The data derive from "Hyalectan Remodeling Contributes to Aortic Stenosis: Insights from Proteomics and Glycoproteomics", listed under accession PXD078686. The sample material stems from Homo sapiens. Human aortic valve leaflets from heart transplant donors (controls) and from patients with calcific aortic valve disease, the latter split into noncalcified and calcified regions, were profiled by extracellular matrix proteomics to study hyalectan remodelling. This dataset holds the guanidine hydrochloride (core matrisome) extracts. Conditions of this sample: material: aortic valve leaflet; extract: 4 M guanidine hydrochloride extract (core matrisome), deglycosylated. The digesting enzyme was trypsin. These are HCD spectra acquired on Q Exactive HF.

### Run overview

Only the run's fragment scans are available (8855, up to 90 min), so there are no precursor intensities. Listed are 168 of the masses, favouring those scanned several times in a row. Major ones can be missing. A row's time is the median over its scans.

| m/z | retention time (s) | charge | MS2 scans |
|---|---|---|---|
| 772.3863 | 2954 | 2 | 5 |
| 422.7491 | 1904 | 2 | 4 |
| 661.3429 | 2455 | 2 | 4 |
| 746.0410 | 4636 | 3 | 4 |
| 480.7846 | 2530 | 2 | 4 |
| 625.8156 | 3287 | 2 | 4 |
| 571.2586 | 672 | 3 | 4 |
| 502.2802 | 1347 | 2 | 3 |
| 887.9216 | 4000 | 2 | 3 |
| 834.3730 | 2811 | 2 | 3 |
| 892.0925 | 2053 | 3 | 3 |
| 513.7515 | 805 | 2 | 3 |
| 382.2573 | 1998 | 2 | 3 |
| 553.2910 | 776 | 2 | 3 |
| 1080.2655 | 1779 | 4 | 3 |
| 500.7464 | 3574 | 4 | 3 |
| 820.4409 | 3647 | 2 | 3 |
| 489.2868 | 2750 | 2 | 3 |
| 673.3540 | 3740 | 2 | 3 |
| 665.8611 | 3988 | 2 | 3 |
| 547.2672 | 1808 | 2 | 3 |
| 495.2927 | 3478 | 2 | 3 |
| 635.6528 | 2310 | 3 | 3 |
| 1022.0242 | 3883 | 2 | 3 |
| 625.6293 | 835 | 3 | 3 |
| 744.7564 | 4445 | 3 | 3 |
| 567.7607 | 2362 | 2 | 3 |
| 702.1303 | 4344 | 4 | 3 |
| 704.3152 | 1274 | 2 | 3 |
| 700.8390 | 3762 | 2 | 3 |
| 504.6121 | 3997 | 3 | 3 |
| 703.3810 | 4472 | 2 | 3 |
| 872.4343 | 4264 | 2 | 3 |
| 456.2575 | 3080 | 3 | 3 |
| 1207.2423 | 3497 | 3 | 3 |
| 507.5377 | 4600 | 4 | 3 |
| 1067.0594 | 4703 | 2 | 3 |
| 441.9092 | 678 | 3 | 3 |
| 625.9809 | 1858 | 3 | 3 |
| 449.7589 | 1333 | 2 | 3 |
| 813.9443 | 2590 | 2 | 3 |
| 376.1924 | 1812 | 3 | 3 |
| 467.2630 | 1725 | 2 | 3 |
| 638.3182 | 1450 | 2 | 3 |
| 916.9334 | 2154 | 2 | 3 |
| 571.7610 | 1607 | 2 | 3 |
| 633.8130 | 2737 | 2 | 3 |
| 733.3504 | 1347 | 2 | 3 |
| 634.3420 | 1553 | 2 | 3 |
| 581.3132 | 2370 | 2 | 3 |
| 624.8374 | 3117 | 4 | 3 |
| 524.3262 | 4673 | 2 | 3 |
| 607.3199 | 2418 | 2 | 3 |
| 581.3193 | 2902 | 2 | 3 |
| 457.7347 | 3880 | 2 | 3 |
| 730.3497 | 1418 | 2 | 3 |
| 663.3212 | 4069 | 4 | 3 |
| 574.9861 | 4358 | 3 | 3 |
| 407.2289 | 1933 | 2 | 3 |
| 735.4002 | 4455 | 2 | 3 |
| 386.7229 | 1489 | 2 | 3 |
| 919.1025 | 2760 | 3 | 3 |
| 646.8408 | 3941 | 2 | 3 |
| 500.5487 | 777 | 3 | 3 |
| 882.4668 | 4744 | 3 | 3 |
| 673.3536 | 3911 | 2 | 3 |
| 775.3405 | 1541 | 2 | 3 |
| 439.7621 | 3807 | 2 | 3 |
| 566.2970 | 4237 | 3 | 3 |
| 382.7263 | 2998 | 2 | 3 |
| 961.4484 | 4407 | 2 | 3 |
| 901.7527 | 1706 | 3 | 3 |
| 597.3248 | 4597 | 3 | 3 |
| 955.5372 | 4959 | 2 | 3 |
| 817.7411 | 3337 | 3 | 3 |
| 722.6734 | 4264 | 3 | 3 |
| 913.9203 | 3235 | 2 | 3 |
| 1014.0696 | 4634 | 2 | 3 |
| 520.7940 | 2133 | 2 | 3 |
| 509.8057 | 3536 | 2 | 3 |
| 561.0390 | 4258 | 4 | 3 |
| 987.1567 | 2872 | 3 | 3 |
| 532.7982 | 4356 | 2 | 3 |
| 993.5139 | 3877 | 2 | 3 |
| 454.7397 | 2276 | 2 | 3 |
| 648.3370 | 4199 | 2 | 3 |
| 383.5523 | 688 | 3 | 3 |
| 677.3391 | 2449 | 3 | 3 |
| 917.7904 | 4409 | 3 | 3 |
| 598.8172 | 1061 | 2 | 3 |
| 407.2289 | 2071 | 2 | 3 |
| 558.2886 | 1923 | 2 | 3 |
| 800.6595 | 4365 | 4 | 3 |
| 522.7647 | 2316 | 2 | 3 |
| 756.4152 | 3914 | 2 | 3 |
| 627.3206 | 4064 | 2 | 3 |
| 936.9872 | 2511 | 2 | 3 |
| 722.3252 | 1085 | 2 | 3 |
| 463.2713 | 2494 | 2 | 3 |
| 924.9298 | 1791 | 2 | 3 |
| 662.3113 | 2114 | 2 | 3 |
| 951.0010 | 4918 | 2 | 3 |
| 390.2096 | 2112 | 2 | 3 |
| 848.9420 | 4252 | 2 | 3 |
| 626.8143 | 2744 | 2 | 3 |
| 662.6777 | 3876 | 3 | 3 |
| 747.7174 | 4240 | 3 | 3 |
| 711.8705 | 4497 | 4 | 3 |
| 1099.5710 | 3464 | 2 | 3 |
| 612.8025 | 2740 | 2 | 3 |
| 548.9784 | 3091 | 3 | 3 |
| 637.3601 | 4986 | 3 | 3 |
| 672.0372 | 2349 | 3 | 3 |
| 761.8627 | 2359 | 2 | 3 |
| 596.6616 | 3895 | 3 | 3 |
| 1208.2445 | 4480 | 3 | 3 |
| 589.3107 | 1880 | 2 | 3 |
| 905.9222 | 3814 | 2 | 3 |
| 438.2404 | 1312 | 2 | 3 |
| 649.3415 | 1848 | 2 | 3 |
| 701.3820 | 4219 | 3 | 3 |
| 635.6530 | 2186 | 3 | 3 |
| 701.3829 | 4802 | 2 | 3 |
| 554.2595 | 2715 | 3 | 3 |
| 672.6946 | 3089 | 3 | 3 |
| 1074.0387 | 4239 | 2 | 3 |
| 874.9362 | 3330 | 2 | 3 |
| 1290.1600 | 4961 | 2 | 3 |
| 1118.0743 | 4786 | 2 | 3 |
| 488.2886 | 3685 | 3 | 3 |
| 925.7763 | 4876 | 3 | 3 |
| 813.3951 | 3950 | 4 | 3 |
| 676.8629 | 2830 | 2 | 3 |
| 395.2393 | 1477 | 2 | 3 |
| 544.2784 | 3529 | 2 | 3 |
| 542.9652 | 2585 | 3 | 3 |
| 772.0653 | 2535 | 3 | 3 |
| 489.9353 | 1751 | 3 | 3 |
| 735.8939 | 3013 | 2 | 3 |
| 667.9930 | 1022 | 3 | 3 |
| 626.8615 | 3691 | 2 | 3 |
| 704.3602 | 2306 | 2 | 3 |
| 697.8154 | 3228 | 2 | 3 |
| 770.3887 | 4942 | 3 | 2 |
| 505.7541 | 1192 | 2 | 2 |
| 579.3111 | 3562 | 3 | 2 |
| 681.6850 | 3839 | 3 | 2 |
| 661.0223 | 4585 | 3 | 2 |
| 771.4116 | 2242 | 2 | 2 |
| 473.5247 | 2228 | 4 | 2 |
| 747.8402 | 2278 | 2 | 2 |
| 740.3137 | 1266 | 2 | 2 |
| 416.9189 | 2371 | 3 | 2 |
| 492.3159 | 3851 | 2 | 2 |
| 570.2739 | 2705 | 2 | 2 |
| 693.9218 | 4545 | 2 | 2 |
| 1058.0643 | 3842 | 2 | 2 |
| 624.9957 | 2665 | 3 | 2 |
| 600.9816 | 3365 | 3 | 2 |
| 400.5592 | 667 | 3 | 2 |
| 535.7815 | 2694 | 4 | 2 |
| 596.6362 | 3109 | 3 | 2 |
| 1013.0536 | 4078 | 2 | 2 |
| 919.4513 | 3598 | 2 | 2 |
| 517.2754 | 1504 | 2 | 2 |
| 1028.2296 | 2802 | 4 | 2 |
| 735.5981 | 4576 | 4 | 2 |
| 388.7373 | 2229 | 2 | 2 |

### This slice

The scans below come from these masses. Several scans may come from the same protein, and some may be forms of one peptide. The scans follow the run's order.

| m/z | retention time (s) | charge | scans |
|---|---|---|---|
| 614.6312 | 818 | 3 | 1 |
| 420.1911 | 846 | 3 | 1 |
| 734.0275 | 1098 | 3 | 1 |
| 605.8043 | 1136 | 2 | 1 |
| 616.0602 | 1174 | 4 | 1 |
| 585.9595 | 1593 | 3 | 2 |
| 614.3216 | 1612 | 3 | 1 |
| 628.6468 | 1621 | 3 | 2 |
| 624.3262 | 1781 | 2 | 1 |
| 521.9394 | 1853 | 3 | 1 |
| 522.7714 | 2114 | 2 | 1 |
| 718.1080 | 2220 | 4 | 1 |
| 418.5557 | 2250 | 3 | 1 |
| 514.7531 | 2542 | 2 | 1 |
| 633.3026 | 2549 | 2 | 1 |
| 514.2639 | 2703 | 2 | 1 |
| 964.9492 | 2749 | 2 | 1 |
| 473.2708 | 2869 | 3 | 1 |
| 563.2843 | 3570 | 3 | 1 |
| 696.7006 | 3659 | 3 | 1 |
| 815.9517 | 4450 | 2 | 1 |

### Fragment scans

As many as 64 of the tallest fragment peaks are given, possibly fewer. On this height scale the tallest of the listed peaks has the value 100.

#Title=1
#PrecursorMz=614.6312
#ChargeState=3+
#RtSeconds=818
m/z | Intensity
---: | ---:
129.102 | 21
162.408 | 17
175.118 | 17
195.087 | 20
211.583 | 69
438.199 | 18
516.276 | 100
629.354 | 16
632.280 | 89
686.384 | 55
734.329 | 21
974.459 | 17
Rank 1: GHP[+15.9949]GPP[+15.9949]GPP[+15.9949]GEQGLP[+15.9949]GAAGK
Reliability: 0.30
Peaks accounted for: y1-H2O (129.102) | b2 (195.087) | internal P[+15.9949]GPP[+15.9949]G (438.199) | y6 (516.276) | y7 (629.354) | b7 (632.280) | y8 (686.384)

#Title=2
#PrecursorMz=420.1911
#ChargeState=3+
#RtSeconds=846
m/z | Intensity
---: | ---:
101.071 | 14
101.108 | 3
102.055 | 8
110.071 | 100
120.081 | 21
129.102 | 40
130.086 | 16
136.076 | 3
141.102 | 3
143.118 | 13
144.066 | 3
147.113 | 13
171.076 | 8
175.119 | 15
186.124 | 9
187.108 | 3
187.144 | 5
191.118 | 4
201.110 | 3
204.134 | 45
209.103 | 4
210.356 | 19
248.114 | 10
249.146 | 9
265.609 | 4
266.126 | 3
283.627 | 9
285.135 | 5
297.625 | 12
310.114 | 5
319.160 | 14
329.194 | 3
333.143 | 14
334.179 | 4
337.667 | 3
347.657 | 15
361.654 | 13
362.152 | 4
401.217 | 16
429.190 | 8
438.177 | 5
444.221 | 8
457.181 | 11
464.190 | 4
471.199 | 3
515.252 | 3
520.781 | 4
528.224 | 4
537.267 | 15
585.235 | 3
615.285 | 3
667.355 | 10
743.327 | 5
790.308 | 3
Rank 1: GAHGDFHAFDGK
Reliability: 0.99
Peaks accounted for: a2 (101.071) | immonium K (101.108) | immonium H (110.071) | immonium F (120.081) | y1-H2O (129.102) | y1-NH3 (130.086) | y1 (147.113) | y2-H2O (186.124) | y2-NH3 (187.108) | y2 (204.134) | internal AH (209.103) | b3-H2O (248.114) | b3 (266.126) | internal FH (285.135) | internal HGD (310.114) | y3 (319.160) | y6++ (337.667) | b7++ (361.654) | b5 (438.177) | internal HGDF (457.181) | internal DFHA (471.199) | b10++ (528.224) | y5 (537.267) | b6 (585.235)

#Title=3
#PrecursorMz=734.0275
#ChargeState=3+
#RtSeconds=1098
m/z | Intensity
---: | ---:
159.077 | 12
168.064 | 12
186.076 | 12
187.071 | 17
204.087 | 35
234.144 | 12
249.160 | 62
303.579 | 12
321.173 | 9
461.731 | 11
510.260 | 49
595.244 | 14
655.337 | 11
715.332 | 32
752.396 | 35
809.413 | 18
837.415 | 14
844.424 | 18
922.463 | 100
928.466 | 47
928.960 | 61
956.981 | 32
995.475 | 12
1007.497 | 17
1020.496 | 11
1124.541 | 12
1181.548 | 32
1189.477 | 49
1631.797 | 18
Rank 1: no peptide assigned

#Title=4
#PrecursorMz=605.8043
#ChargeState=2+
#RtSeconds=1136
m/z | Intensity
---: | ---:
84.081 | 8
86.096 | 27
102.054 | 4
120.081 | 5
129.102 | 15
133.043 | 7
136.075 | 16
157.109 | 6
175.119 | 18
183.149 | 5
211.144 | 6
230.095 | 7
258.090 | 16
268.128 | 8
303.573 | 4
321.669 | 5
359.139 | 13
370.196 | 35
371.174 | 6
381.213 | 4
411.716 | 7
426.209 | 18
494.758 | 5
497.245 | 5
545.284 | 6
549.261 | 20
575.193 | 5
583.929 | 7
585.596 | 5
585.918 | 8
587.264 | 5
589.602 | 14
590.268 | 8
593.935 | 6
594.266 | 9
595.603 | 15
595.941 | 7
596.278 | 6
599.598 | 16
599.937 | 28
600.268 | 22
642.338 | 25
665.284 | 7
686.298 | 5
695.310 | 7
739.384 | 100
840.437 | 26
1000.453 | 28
Rank 1: LPC[+57.0215]TPPGAGQGR
Reliability: 0.99
Peaks accounted for: immonium L/I (86.096) | immonium C(cam) (133.043) | y1-H2O (157.109) | y1 (175.119) | a2 (183.149) | b2 (211.144) | internal PC[+57.0215]-CO (230.095) | internal PC[+57.0215] (258.090) | y7++ (321.669) | internal PC[+57.0215]T (359.139) | y8++ (370.196) | b3 (371.174) | y9-H2O++ (411.716) | y6 (545.284) | y11++ (549.261) | y7 (642.338) | y8 (739.384) | y9 (840.437) | y10 (1000.453)

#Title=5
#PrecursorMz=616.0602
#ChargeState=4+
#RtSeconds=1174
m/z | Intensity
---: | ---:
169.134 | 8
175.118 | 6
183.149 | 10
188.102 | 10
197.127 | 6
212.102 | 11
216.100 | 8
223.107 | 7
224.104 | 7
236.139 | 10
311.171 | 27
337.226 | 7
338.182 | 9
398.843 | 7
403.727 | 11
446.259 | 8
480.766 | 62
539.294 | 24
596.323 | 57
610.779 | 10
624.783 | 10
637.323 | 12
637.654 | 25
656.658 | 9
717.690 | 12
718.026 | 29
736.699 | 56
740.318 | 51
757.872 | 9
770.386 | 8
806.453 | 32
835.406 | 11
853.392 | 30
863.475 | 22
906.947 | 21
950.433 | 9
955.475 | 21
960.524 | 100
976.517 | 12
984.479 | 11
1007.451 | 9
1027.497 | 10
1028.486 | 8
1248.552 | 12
Rank 1: GPVGPSGPP[+15.9949]GKDGTSGHPGPIGPP[+15.9949]GPR
Reliability: 0.35
Peaks accounted for: internal PV-CO (169.134) | y1 (175.118) | internal PV (197.127) | b3-H2O (236.139) | b4 (311.171) | y8++ (403.727) | y10++ (480.766) | y5 (539.294) | y6 (596.323) | y20+++ (637.323) | y20+++ isotope (637.654) | y23+++ (717.690) | y23+++ isotope (718.026) | y24+++ (736.699) | y16++ (757.872) | y8 (806.453) | y9 (863.475) | y19++ (906.947) | y20++ (955.475) | y10 (960.524) | y22++ (1027.497)

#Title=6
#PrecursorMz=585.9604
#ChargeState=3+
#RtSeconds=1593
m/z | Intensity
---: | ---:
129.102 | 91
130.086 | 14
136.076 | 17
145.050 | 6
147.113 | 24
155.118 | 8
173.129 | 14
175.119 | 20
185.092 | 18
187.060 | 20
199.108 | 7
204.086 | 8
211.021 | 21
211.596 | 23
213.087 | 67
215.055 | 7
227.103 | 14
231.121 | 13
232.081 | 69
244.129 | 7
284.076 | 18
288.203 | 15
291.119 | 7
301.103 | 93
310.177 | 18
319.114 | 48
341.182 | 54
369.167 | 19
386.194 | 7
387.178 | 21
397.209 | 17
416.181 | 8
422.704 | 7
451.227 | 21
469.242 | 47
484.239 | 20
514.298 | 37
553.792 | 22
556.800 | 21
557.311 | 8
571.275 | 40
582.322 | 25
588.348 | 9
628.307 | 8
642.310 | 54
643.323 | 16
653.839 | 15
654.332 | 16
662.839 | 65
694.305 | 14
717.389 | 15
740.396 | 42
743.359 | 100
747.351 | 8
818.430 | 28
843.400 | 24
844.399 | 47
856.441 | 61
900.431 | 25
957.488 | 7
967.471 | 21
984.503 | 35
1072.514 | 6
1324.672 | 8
Rank 1: [-17.0265]-QVGEAVRDFSLSSSYK
Reliability: 0.90
Peaks accounted for: y1-H2O (129.102) | y1-NH3 (130.086) | immonium Y (136.076) | y1 (147.113) | y3++ (199.108) | y2 (310.177) | y7++ (386.194) | y3 (397.209) | y4 (484.239) | y5 (571.275) | b12-NH3++ (628.307) | b9-H2O (967.471) | b10 (1072.514)

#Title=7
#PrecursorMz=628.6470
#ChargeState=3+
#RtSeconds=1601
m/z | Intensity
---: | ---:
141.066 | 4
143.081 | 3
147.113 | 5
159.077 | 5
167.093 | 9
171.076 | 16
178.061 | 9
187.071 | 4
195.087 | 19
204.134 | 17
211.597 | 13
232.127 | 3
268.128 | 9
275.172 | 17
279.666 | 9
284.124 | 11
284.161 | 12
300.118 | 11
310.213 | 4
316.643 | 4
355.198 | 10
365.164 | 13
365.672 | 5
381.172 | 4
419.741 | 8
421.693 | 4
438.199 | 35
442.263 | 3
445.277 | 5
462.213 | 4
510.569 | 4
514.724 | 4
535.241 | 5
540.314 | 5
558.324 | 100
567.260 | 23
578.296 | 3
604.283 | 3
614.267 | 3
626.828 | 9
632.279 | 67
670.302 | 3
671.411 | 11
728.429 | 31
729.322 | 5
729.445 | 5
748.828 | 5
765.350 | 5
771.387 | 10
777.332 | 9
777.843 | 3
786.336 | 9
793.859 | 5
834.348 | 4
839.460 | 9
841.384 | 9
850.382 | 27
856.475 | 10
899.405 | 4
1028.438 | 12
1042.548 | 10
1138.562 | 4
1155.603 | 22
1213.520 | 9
Rank 1: ADGPPHGGVQYEMVSVLK
Reliability: 0.90
Peaks accounted for: y1 (147.113) | a2 (159.077) | b2 (187.071) | b7++ (316.643) | b5 (438.199) | a7 (604.283) | b7-H2O (614.267) | b7 (632.279) | b10-NH3 (899.405)

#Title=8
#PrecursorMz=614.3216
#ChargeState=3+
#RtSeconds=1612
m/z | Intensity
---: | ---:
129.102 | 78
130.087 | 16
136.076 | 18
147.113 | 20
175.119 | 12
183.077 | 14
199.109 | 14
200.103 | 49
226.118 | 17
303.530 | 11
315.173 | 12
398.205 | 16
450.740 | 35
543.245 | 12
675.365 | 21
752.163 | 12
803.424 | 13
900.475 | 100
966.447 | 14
Rank 1: AQASSVPTAQPQAEGSLAK
Reliability: 0.90
Peaks accounted for: y1-H2O (129.102) | y1-NH3 (130.087) | y1 (147.113) | b2-NH3 (183.077) | internal PT (199.109) | b2 (200.103) | internal QP (226.118) | internal PTAQ (398.205) | y9++ (450.740) | y7 (675.365) | y8 (803.424) | y9 (900.475)

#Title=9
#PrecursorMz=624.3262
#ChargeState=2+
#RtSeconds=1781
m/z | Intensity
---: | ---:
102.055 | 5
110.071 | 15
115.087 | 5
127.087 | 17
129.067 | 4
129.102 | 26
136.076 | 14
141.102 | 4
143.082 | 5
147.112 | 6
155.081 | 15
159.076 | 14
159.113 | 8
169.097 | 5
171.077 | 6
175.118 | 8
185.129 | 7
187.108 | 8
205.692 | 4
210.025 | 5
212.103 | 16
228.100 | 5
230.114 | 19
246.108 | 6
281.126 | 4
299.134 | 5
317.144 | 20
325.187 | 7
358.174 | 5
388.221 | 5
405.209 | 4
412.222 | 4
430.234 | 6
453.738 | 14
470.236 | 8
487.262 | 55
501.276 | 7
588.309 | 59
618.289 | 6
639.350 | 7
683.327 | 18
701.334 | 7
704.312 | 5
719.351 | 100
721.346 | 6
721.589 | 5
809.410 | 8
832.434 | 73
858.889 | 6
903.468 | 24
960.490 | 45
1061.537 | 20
Rank 1: VSTGALMTPNTR
Reliability: 0.99
Peaks accounted for: internal GA (129.067) | internal TG (159.076) | a2 (159.113) | b2-H2O (169.097) | y1 (175.118) | internal AL (185.129) | b2 (187.108) | internal PN (212.103) | internal TGA (230.114) | internal STG (246.108) | internal STGA (317.144) | y4-NH3 (470.236) | y4 (487.262) | y5 (588.309) | y6-H2O (701.334) | y6 (719.351) | y7 (832.434) | y8 (903.468) | y9 (960.490) | y10 (1061.537)

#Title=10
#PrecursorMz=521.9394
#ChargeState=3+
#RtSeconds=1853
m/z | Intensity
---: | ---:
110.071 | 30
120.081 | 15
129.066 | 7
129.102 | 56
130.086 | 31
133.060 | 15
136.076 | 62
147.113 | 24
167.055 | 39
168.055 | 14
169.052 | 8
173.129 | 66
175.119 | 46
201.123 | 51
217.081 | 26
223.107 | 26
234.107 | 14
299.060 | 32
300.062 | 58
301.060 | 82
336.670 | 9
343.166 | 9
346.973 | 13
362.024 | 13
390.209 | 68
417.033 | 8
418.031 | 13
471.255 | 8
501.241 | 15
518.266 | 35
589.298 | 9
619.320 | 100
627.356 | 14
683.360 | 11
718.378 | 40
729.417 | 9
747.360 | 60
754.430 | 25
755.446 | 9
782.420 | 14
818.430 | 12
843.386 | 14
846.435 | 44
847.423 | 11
Rank 1: RM[+15.9949]WVTGVVTQGASR
Reliability: 0.99
Peaks accounted for: y1 (175.119) | b5-H2O++ (336.670) | y4 (390.209) | y5-NH3 (501.241) | y5 (518.266) | b4 (589.298) | y6 (619.320) | b6-CH4SO (683.360) | y7 (718.378) | b6 (747.360) | a7 (818.430) | b7 (846.435)

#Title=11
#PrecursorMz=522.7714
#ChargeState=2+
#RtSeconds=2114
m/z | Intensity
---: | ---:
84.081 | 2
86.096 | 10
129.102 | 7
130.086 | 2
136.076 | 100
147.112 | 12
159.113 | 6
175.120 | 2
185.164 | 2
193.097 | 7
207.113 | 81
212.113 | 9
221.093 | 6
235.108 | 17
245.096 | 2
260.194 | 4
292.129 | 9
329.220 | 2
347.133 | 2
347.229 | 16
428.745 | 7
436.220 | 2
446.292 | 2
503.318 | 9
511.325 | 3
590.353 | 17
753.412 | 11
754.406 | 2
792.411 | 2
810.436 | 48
Rank 1: AYGYSGVSLK
Reliability: 0.99
Peaks accounted for: immonium K-NH3 (84.081) | immonium L/I (86.096) | y1-H2O (129.102) | y1-NH3 (130.086) | immonium Y (136.076) | y1 (147.112) | internal YG-CO (193.097) | a2 (207.113) | internal YG (221.093) | b2 (235.108) | y2 (260.194) | b3 (292.129) | y3-H2O (329.220) | y3 (347.229) | y4 (446.292) | y5 (503.318) | y6 (590.353) | y7 (753.412) | y8 (810.436)

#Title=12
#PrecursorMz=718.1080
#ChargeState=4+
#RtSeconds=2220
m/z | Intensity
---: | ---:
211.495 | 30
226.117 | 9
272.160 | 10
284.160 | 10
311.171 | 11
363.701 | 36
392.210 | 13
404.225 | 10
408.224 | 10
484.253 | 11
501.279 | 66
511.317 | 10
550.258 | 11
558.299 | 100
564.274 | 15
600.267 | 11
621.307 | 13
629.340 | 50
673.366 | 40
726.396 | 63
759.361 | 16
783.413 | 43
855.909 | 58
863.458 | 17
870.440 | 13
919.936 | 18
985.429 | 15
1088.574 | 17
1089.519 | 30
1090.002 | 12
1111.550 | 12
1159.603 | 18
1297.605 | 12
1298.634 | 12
Rank 1: no confident match

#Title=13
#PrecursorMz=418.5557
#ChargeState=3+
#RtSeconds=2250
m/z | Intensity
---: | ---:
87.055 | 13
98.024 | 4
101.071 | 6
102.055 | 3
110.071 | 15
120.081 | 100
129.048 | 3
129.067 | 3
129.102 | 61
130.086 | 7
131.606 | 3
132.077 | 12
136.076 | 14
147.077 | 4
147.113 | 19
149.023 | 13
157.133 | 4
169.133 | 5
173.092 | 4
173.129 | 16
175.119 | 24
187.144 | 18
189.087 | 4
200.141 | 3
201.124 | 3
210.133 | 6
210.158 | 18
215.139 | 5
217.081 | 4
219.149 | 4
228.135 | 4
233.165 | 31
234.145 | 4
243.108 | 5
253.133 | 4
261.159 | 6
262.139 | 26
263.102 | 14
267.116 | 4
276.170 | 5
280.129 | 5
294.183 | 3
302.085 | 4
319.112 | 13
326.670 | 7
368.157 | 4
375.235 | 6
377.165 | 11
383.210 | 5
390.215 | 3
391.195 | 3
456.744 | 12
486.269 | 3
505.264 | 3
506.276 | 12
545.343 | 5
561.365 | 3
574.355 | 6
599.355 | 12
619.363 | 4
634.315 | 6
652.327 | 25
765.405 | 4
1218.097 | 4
Rank 1: NQVFLFKDDK
Reliability: 0.99
Peaks accounted for: a1 (87.055) | immonium Q (101.071) | immonium F (120.081) | y1-H2O (129.102) | y1-NH3 (130.086) | y1 (147.113) | y3++ (189.087) | b2 (243.108) | y4++ (253.133) | y2 (262.139) | y5++ (326.670) | y3 (377.165) | y6++ (383.210) | internal FKD (391.195) | y7++ (456.744) | y4 (505.264) | y8++ (506.276) | y5-H2O (634.315) | y5 (652.327) | y6 (765.405)

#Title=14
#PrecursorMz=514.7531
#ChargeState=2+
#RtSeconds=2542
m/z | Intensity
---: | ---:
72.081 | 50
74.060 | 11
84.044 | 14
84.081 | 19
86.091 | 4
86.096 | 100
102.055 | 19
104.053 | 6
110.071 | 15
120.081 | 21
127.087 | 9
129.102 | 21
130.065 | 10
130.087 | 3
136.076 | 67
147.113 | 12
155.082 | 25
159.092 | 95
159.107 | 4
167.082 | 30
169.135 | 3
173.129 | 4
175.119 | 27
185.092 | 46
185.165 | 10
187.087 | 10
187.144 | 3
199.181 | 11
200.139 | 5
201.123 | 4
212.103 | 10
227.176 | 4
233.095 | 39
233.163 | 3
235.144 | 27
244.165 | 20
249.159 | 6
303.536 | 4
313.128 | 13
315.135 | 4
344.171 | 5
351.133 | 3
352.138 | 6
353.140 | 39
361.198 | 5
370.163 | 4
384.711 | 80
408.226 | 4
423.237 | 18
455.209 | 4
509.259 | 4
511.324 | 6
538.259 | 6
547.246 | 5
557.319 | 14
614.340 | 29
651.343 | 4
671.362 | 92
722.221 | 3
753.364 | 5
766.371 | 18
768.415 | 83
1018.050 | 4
Rank 1: EMPGGPVWR
Reliability: 0.99
Peaks accounted for: immonium V (72.081) | immonium E-H2O (84.044) | a1 (102.055) | immonium M (104.053) | internal PG-CO (127.087) | internal PG (155.082) | immonium W (159.092) | y1 (175.119) | internal PGG (212.103) | a2 (233.095) | y2-NH3 (344.171) | y2 (361.198) | y7++ (384.711) | internal PGGPV (408.226) | y4 (557.319) | y5 (614.340) | y6 (671.362) | y7 (768.415)

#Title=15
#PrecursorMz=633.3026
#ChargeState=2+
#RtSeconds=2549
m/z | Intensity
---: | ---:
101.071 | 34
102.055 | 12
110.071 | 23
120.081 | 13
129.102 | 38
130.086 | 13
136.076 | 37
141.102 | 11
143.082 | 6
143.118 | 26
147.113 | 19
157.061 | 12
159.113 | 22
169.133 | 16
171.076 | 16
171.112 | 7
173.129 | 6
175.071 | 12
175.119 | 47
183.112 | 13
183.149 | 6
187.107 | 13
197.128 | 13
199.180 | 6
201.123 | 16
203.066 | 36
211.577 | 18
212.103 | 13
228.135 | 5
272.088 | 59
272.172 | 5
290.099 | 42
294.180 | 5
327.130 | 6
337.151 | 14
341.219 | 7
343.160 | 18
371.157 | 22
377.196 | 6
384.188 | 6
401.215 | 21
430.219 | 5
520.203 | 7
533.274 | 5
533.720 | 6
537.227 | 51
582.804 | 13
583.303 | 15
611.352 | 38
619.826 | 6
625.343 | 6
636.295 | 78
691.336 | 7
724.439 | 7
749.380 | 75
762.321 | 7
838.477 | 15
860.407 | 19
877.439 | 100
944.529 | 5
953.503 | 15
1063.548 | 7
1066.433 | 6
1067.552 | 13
Rank 1: SDSVQLVC[+57.0215]MAR
Reliability: 0.99
Peaks accounted for: immonium Q (101.071) | internal SV-CO (159.113) | a2 (175.071) | y1 (175.119) | internal SV (187.107) | b2 (203.066) | internal VQ (228.135) | b3-H2O (272.088) | b3 (290.099) | internal VQL (341.219) | b4-H2O (371.157) | y3 (377.196) | y4-NH3 (520.203) | y4 (537.227) | y5 (636.295) | y6 (749.380) | y7-NH3 (860.407) | y7 (877.439) | y9 (1063.548)

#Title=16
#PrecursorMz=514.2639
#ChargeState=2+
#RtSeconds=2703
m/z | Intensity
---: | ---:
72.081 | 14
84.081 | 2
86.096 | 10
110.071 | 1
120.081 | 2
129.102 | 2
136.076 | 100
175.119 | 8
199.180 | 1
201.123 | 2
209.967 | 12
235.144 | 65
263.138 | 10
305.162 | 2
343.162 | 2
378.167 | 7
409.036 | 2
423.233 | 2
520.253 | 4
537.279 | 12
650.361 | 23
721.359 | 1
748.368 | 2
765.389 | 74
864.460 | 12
Rank 1: YVDINTFR
Reliability: 0.99
Peaks accounted for: immonium V (72.081) | immonium L/I (86.096) | immonium F (120.081) | immonium Y (136.076) | y1 (175.119) | a2 (235.144) | b2 (263.138) | y2-NH3 (305.162) | internal DIN (343.162) | b3 (378.167) | y3 (423.233) | y4-NH3 (520.253) | y4 (537.279) | y5 (650.361) | y6-NH3 (748.368) | y6 (765.389) | y7 (864.460)

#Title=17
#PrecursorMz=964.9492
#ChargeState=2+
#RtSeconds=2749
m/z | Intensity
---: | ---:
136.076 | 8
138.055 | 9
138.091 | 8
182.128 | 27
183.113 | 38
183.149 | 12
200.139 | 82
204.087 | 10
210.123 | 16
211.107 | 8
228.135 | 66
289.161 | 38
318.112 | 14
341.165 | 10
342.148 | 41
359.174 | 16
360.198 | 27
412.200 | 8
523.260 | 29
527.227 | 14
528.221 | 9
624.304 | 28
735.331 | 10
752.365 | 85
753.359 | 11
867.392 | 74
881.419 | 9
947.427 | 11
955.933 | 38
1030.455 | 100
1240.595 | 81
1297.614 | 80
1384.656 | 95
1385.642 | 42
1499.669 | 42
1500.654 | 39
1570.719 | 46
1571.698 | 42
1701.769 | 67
Rank 1: QVMADSGPIYDQTYAGGR
Reliability: 0.99
Peaks accounted for: immonium Y (136.076) | a2 (200.139) | b2-H2O (210.123) | b2-NH3 (211.107) | b2 (228.135) | y3 (289.161) | internal MAD (318.112) | b3-H2O (341.165) | b3-NH3 (342.148) | b3 (359.174) | y4 (360.198) | b4-H2O (412.200) | y5 (523.260) | b5-H2O (527.227) | y6 (624.304) | y7 (752.365) | y8 (867.392) | b9-H2O (881.419) | prec-H2O++ (955.933) | y9 (1030.455) | y11 (1240.595) | y12 (1297.614) | y13 (1384.656) | y14 (1499.669) | y15 (1570.719)

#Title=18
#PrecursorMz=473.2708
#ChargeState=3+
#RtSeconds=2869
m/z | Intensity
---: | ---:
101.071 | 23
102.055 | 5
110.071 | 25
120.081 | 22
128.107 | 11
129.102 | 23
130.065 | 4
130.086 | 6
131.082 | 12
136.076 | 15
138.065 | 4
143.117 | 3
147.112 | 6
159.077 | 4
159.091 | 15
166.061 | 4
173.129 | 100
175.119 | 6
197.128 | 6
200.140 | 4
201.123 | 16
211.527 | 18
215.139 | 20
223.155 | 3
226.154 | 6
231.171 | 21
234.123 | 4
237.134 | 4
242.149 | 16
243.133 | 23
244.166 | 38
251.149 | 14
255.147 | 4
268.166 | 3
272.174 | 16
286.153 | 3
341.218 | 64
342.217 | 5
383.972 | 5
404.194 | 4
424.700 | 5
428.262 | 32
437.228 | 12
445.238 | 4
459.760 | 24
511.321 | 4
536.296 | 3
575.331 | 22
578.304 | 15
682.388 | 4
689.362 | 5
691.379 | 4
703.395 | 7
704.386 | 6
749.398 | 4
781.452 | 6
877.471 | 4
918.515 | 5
Rank 1: TVWIHVNVQPPK
Reliability: 0.99
Peaks accounted for: immonium Q (101.071) | immonium H (110.071) | y1-H2O (129.102) | y1-NH3 (130.086) | y1 (147.112) | immonium W (159.091) | a2 (173.129) | b2 (201.123) | internal IH-CO (223.155) | y2-H2O (226.154) | internal HV (237.134) | y2 (244.166) | internal IH (251.149) | internal VW (286.153) | y3 (341.218) | internal WIH (437.228) | y8++ (459.760) | internal VWIH (536.296) | y6 (682.388) | y7 (781.452) | y8 (918.515)

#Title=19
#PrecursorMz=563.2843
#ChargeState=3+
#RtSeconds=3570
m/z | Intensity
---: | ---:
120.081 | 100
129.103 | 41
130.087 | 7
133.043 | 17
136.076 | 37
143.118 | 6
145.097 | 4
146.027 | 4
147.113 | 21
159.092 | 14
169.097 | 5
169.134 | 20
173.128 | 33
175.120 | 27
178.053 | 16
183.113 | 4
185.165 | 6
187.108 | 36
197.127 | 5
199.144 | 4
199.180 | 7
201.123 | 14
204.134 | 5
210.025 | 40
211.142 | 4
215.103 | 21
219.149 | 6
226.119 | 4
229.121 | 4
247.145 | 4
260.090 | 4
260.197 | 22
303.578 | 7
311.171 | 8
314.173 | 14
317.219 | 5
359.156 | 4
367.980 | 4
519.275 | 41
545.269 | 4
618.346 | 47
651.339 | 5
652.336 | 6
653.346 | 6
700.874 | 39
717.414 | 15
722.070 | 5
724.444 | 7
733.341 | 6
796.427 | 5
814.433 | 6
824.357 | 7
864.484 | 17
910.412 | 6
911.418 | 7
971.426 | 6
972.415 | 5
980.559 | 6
Rank 1: DKATFTC[+57.0215]FVVGSDLK
Reliability: 0.90
Peaks accounted for: immonium F (120.081) | y1-H2O (129.103) | y1-NH3 (130.087) | immonium C(cam) (133.043) | y1 (147.113) | b2-H2O (226.119) | y2 (260.197) | internal VGSD (359.156) | y5 (519.275) | b5-H2O (545.269) | y6 (618.346) | y7 (717.414) | b7 (824.357) | y8 (864.484) | b8 (971.426)

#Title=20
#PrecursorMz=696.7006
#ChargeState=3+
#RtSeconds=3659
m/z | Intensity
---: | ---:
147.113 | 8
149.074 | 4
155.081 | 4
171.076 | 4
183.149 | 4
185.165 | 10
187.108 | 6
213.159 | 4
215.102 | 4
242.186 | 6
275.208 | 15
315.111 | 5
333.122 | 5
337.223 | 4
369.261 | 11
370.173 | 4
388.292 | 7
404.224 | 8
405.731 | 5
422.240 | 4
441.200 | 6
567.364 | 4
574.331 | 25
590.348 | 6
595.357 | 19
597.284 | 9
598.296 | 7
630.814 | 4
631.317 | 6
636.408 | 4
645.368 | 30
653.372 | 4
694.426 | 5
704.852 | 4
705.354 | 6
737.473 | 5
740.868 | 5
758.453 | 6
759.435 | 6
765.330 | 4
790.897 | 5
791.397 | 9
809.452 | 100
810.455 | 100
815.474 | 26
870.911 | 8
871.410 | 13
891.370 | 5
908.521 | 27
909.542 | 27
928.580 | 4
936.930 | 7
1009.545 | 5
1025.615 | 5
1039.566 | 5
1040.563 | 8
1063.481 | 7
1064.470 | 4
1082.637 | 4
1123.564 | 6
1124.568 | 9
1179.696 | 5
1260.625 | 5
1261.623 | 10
Rank 1: GSP[+15.9949]GAQGPP[+15.9949]GAPGPLGIAGITGAR
Reliability: 0.25
Lower-ranked matches: GSPGAQGP[+15.9949]P[+15.9949]GAPGPLGIAGITGAR (prob. 0.05)
Too few site-determining ions to place the modification firmly.
Peaks accounted for (top candidate): y4 (404.224) | y6 (574.331) | y13++ (590.348) | y7 (645.368) | y8 (758.453) | y17++ (759.435) | y9 (815.474) | y11 (1025.615) | b13 (1063.481) | y12 (1082.637) | y13 (1179.696)

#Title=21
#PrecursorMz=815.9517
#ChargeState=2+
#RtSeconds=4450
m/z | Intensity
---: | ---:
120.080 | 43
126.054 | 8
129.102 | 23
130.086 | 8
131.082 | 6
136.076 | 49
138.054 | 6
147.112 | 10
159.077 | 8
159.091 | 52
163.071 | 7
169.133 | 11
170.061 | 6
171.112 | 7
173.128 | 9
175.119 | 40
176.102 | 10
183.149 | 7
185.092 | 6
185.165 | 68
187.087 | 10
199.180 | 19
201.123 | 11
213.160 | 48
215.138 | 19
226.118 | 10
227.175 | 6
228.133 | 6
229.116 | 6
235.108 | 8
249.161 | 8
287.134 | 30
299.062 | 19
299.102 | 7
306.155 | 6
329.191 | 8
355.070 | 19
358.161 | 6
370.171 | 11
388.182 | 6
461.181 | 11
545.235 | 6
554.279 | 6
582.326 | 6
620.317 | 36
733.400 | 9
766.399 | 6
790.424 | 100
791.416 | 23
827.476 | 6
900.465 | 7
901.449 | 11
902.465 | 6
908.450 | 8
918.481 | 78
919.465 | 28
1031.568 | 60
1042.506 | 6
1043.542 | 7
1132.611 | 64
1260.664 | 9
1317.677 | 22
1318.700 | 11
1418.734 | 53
Rank 1: VITGQTLQGLSNLMR
Reliability: 0.99
Peaks accounted for: internal TG-CO (131.082) | internal TG (159.077) | internal GL (171.112) | internal LS-CO (173.128) | y1 (175.119) | a2 (185.165) | internal LS (201.123) | b2 (213.160) | internal IT (215.138) | internal NL (228.133) | internal TGQ (287.134) | y2 (306.155) | internal TGQT (388.182) | b6-H2O (582.326) | y5 (620.317) | y6 (733.400) | y7 (790.424) | y8-H2O (900.465) | y8-NH3 (901.449) | y8 (918.481) | y9 (1031.568) | y10 (1132.611) | y11 (1260.664) | y12 (1317.677) | y13 (1418.734)

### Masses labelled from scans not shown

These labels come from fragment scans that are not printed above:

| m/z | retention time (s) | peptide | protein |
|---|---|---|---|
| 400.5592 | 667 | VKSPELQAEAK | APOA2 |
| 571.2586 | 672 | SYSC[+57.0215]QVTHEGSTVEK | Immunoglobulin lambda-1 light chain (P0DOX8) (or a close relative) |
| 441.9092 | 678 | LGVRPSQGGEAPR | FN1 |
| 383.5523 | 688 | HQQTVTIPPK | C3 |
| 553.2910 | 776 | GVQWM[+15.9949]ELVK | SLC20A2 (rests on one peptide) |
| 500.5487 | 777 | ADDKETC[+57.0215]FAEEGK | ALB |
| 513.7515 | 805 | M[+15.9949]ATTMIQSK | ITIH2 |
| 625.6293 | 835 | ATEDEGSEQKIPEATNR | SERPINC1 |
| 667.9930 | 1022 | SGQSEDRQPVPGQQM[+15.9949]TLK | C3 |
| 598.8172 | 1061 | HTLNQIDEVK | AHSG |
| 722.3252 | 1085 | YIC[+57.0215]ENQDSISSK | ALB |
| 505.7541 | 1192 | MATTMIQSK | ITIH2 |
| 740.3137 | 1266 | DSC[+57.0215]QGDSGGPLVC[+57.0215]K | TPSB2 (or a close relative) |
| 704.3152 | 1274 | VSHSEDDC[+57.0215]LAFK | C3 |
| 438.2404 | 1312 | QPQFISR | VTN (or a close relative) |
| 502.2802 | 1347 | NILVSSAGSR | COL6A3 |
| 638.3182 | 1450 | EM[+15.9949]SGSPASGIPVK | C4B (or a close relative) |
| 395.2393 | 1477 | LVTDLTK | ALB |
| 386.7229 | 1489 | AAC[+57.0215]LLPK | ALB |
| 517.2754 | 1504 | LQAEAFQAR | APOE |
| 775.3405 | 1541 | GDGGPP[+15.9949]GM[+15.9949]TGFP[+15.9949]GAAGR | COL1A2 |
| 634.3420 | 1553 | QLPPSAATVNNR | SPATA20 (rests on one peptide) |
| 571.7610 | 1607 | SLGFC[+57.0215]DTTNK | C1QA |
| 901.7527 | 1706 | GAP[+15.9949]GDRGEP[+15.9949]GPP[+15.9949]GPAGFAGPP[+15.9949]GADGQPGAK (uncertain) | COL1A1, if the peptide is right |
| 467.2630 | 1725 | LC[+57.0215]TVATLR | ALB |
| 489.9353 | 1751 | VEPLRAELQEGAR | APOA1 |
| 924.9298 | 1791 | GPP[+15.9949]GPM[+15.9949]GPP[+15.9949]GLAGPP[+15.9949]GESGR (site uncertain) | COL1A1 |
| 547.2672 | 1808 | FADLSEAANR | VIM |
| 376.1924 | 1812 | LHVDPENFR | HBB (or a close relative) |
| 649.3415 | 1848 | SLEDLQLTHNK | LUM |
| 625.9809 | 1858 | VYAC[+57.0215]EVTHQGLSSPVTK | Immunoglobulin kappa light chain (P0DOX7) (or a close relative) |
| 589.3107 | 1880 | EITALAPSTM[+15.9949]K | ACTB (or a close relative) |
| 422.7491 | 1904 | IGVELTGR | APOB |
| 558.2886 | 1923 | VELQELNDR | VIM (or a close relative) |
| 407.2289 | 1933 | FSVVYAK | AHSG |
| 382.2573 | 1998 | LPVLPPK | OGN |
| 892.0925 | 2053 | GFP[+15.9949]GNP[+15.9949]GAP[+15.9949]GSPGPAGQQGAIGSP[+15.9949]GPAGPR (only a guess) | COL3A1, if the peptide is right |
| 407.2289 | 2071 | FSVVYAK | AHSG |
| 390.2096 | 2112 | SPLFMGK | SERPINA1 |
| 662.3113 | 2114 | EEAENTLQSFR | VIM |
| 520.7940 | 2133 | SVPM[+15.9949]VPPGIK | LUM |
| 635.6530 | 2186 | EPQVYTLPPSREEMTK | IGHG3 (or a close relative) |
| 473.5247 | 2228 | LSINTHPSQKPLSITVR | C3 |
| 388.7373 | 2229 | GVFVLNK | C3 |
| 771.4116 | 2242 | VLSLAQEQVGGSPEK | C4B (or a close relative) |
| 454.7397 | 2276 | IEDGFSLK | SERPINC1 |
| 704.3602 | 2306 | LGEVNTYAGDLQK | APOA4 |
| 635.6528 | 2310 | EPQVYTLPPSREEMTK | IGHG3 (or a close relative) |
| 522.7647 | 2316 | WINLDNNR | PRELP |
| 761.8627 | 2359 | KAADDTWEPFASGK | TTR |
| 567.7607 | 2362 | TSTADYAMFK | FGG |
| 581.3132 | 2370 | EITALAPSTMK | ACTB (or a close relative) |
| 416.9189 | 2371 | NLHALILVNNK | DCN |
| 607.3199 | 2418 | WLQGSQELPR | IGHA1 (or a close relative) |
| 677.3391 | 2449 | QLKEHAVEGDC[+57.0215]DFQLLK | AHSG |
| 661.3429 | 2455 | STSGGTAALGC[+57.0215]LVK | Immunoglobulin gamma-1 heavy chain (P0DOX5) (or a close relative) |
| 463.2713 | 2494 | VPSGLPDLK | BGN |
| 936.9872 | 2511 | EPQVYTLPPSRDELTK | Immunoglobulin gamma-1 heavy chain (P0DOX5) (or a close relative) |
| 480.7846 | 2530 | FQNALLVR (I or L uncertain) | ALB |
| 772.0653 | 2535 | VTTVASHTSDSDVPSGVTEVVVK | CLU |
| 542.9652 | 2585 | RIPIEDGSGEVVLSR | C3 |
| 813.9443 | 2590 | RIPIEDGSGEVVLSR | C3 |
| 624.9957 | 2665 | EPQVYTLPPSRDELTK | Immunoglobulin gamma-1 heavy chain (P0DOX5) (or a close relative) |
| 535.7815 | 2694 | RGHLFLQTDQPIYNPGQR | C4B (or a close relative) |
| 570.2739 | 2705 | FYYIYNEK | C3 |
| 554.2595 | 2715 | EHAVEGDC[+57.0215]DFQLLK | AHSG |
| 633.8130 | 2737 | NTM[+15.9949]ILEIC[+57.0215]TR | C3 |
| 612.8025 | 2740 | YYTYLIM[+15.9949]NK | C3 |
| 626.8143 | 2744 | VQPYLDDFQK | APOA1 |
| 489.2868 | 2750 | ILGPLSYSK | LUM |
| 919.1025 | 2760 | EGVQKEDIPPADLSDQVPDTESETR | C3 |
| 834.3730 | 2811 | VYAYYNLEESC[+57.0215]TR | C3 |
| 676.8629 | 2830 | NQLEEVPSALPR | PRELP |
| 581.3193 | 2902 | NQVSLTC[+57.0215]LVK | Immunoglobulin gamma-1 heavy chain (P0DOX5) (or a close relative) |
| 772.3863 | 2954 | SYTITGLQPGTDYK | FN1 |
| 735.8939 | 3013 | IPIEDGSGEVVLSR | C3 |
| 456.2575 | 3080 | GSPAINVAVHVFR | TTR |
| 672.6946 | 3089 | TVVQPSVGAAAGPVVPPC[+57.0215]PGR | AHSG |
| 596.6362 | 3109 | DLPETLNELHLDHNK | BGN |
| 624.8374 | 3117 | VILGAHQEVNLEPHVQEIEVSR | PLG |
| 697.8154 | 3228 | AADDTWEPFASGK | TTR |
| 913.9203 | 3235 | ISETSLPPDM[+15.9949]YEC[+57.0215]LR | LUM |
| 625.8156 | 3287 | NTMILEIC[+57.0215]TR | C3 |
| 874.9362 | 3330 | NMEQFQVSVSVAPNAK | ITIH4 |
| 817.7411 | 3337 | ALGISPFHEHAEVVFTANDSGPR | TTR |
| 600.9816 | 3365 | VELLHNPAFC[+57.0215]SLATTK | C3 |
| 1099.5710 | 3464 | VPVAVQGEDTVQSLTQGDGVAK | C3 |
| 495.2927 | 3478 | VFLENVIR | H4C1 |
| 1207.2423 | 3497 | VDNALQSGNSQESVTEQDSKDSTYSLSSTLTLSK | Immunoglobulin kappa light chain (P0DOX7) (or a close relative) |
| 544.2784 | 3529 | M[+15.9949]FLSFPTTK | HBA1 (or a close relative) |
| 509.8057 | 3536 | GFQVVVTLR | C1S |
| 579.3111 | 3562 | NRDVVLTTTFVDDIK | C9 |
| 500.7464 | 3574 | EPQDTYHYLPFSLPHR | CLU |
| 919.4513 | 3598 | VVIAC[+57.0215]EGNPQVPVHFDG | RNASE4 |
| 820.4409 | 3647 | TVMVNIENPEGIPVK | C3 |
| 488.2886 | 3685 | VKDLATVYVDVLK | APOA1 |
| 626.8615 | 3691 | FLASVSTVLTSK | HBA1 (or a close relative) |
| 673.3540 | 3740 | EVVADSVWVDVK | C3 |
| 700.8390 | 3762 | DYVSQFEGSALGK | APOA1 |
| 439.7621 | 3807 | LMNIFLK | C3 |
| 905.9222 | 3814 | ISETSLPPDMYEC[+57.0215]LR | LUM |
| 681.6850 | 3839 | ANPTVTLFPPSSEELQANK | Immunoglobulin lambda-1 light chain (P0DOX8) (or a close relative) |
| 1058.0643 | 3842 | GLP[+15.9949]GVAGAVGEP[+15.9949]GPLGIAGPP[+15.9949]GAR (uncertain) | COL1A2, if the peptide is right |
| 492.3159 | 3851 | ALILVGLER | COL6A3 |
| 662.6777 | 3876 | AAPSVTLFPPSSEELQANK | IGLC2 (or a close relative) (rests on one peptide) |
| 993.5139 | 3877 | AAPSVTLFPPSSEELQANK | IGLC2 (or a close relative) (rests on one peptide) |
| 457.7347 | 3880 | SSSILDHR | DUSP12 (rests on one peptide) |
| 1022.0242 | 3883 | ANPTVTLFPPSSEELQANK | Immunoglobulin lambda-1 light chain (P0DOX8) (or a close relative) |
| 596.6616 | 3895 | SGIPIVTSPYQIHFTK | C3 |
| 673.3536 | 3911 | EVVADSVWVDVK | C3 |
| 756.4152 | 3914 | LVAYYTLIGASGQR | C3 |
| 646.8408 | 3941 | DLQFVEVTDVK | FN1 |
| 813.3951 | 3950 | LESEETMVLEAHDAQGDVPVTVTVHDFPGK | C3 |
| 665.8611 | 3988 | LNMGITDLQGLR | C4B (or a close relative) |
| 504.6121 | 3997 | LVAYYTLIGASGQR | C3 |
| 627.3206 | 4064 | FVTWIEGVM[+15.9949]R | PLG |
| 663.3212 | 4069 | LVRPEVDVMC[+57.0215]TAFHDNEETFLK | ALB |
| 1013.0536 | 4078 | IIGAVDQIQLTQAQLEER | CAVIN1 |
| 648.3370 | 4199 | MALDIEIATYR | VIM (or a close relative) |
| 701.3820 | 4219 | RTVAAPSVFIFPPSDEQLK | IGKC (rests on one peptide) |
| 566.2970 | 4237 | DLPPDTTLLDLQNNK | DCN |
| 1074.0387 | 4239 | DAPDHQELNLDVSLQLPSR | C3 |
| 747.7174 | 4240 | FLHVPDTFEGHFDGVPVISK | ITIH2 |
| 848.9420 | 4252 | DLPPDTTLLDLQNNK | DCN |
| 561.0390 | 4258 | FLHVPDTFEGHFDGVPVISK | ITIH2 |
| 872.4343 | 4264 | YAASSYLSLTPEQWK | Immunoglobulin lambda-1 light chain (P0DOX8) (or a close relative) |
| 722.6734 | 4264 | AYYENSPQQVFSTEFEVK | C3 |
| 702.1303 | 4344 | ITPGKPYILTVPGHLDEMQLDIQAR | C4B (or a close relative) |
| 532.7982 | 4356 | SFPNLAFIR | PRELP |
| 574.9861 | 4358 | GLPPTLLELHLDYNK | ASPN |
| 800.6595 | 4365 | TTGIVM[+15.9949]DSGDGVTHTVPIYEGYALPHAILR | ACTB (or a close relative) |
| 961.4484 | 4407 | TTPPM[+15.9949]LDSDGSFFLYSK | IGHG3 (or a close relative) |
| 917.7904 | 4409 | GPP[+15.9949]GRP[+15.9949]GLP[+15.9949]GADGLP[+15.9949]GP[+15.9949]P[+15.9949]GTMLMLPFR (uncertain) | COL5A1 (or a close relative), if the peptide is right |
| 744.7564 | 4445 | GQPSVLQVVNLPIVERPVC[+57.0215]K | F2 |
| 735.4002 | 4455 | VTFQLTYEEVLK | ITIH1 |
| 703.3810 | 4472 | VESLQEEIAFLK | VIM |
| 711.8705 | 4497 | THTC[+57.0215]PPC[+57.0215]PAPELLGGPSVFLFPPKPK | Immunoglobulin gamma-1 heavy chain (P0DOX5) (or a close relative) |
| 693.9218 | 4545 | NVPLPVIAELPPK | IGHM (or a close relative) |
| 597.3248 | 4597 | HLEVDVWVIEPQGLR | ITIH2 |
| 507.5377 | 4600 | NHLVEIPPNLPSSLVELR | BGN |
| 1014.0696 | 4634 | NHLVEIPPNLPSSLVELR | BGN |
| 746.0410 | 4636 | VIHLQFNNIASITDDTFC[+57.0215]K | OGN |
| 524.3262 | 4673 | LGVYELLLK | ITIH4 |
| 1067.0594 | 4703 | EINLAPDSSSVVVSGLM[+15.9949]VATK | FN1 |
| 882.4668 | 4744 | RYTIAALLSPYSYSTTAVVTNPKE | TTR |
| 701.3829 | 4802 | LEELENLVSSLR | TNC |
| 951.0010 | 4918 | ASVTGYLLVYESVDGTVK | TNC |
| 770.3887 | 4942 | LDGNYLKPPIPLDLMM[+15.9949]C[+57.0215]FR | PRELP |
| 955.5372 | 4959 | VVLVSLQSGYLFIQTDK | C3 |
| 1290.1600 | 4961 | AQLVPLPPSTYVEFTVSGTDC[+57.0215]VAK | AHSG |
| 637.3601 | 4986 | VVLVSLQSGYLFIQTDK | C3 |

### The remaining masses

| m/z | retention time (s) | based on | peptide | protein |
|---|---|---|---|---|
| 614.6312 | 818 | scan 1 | GHP[+15.9949]GPP[+15.9949]GPP[+15.9949]GEQGLP[+15.9949]GAAGK (only a guess) | COL11A1, if the peptide is right |
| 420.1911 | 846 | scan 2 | GAHGDFHAFDGK | MMP12 |
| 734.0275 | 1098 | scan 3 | not assigned | - |
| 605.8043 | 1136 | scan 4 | LPC[+57.0215]TPPGAGQGR | MXRA5 |
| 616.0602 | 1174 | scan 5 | GPVGPSGPP[+15.9949]GKDGTSGHPGPIGPP[+15.9949]GPR (only a guess) | COL3A1, if the peptide is right |
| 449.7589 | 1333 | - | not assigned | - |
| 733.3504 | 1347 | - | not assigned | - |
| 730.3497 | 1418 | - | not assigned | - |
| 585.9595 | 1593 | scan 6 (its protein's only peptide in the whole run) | [-17.0265]-QVGEAVRDFSLSSSYK | TRPM2 (rests on one peptide) |
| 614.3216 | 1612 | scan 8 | AQASSVPTAQPQAEGSLAK | Immunoglobulin delta heavy chain (P0DOX3) (or a close relative) |
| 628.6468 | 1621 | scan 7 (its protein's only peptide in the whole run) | ADGPPHGGVQYEMVSVLK | PLXNA2 (rests on one peptide) |
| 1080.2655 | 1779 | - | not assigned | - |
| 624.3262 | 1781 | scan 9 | VSTGALMTPNTR | MXRA5 |
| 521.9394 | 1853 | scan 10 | RM[+15.9949]WVTGVVTQGASR | MFGE8 |
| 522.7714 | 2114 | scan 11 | AYGYSGVSLK | THBS2 |
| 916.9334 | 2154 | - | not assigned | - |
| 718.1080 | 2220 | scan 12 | not assigned | - |
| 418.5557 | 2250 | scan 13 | NQVFLFKDDK | MMP12 |
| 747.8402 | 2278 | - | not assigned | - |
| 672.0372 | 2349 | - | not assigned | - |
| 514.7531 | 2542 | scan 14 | EMPGGPVWR | MMP12 |
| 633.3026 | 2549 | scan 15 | SDSVQLVC[+57.0215]MAR | MXRA5 |
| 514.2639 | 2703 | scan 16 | YVDINTFR | MMP12 |
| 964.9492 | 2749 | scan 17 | QVMADSGPIYDQTYAGGR | THBS2 |
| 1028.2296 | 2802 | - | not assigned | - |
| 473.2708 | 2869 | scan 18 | TVWIHVNVQPPK | MXRA5 |
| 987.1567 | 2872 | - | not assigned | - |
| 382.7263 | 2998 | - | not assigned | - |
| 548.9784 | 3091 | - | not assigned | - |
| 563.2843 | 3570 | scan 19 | DKATFTC[+57.0215]FVVGSDLK | Immunoglobulin delta heavy chain (P0DOX3) (or a close relative) |
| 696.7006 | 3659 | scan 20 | GSP[+15.9949]GAQGPP[+15.9949]GAPGPLGIAGITGAR (only a guess) | COL3A1, if the peptide is right |
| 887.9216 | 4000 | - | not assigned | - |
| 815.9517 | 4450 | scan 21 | VITGQTLQGLSNLMR | MXRA5 |
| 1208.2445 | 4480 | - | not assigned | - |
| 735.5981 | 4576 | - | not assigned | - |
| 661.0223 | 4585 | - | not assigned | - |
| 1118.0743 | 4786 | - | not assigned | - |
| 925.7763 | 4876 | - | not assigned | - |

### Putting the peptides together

- Scans 2, 13, 14 and 16: 4 peptides of Macrophage metalloelastase (MMP12, P39900). These scans cover residues 102-110, 166-177, 242-249 and 342-351 of its 470 residues.
- Scans 4, 9, 15, 18 and 21: 5 peptides of Matrix-remodeling-associated protein 5 (MXRA5, Q9NR99). These scans cover residues 117-131, 1890-1901, 2430-2441, 2511-2521 and 2657-2668 of its 2828 residues.
- Scans 8 and 19: 2 peptides of Immunoglobulin delta heavy chain (P0DOX3). These scans cover residues 235-253 and 313-327 of its 512 residues. Each could also come from a close relative.
- Scans 11 and 17: 2 peptides of Thrombospondin-2 (THBS2, P35442). These scans cover residues 1057-1066 and 1132-1149 of its 1172 residues.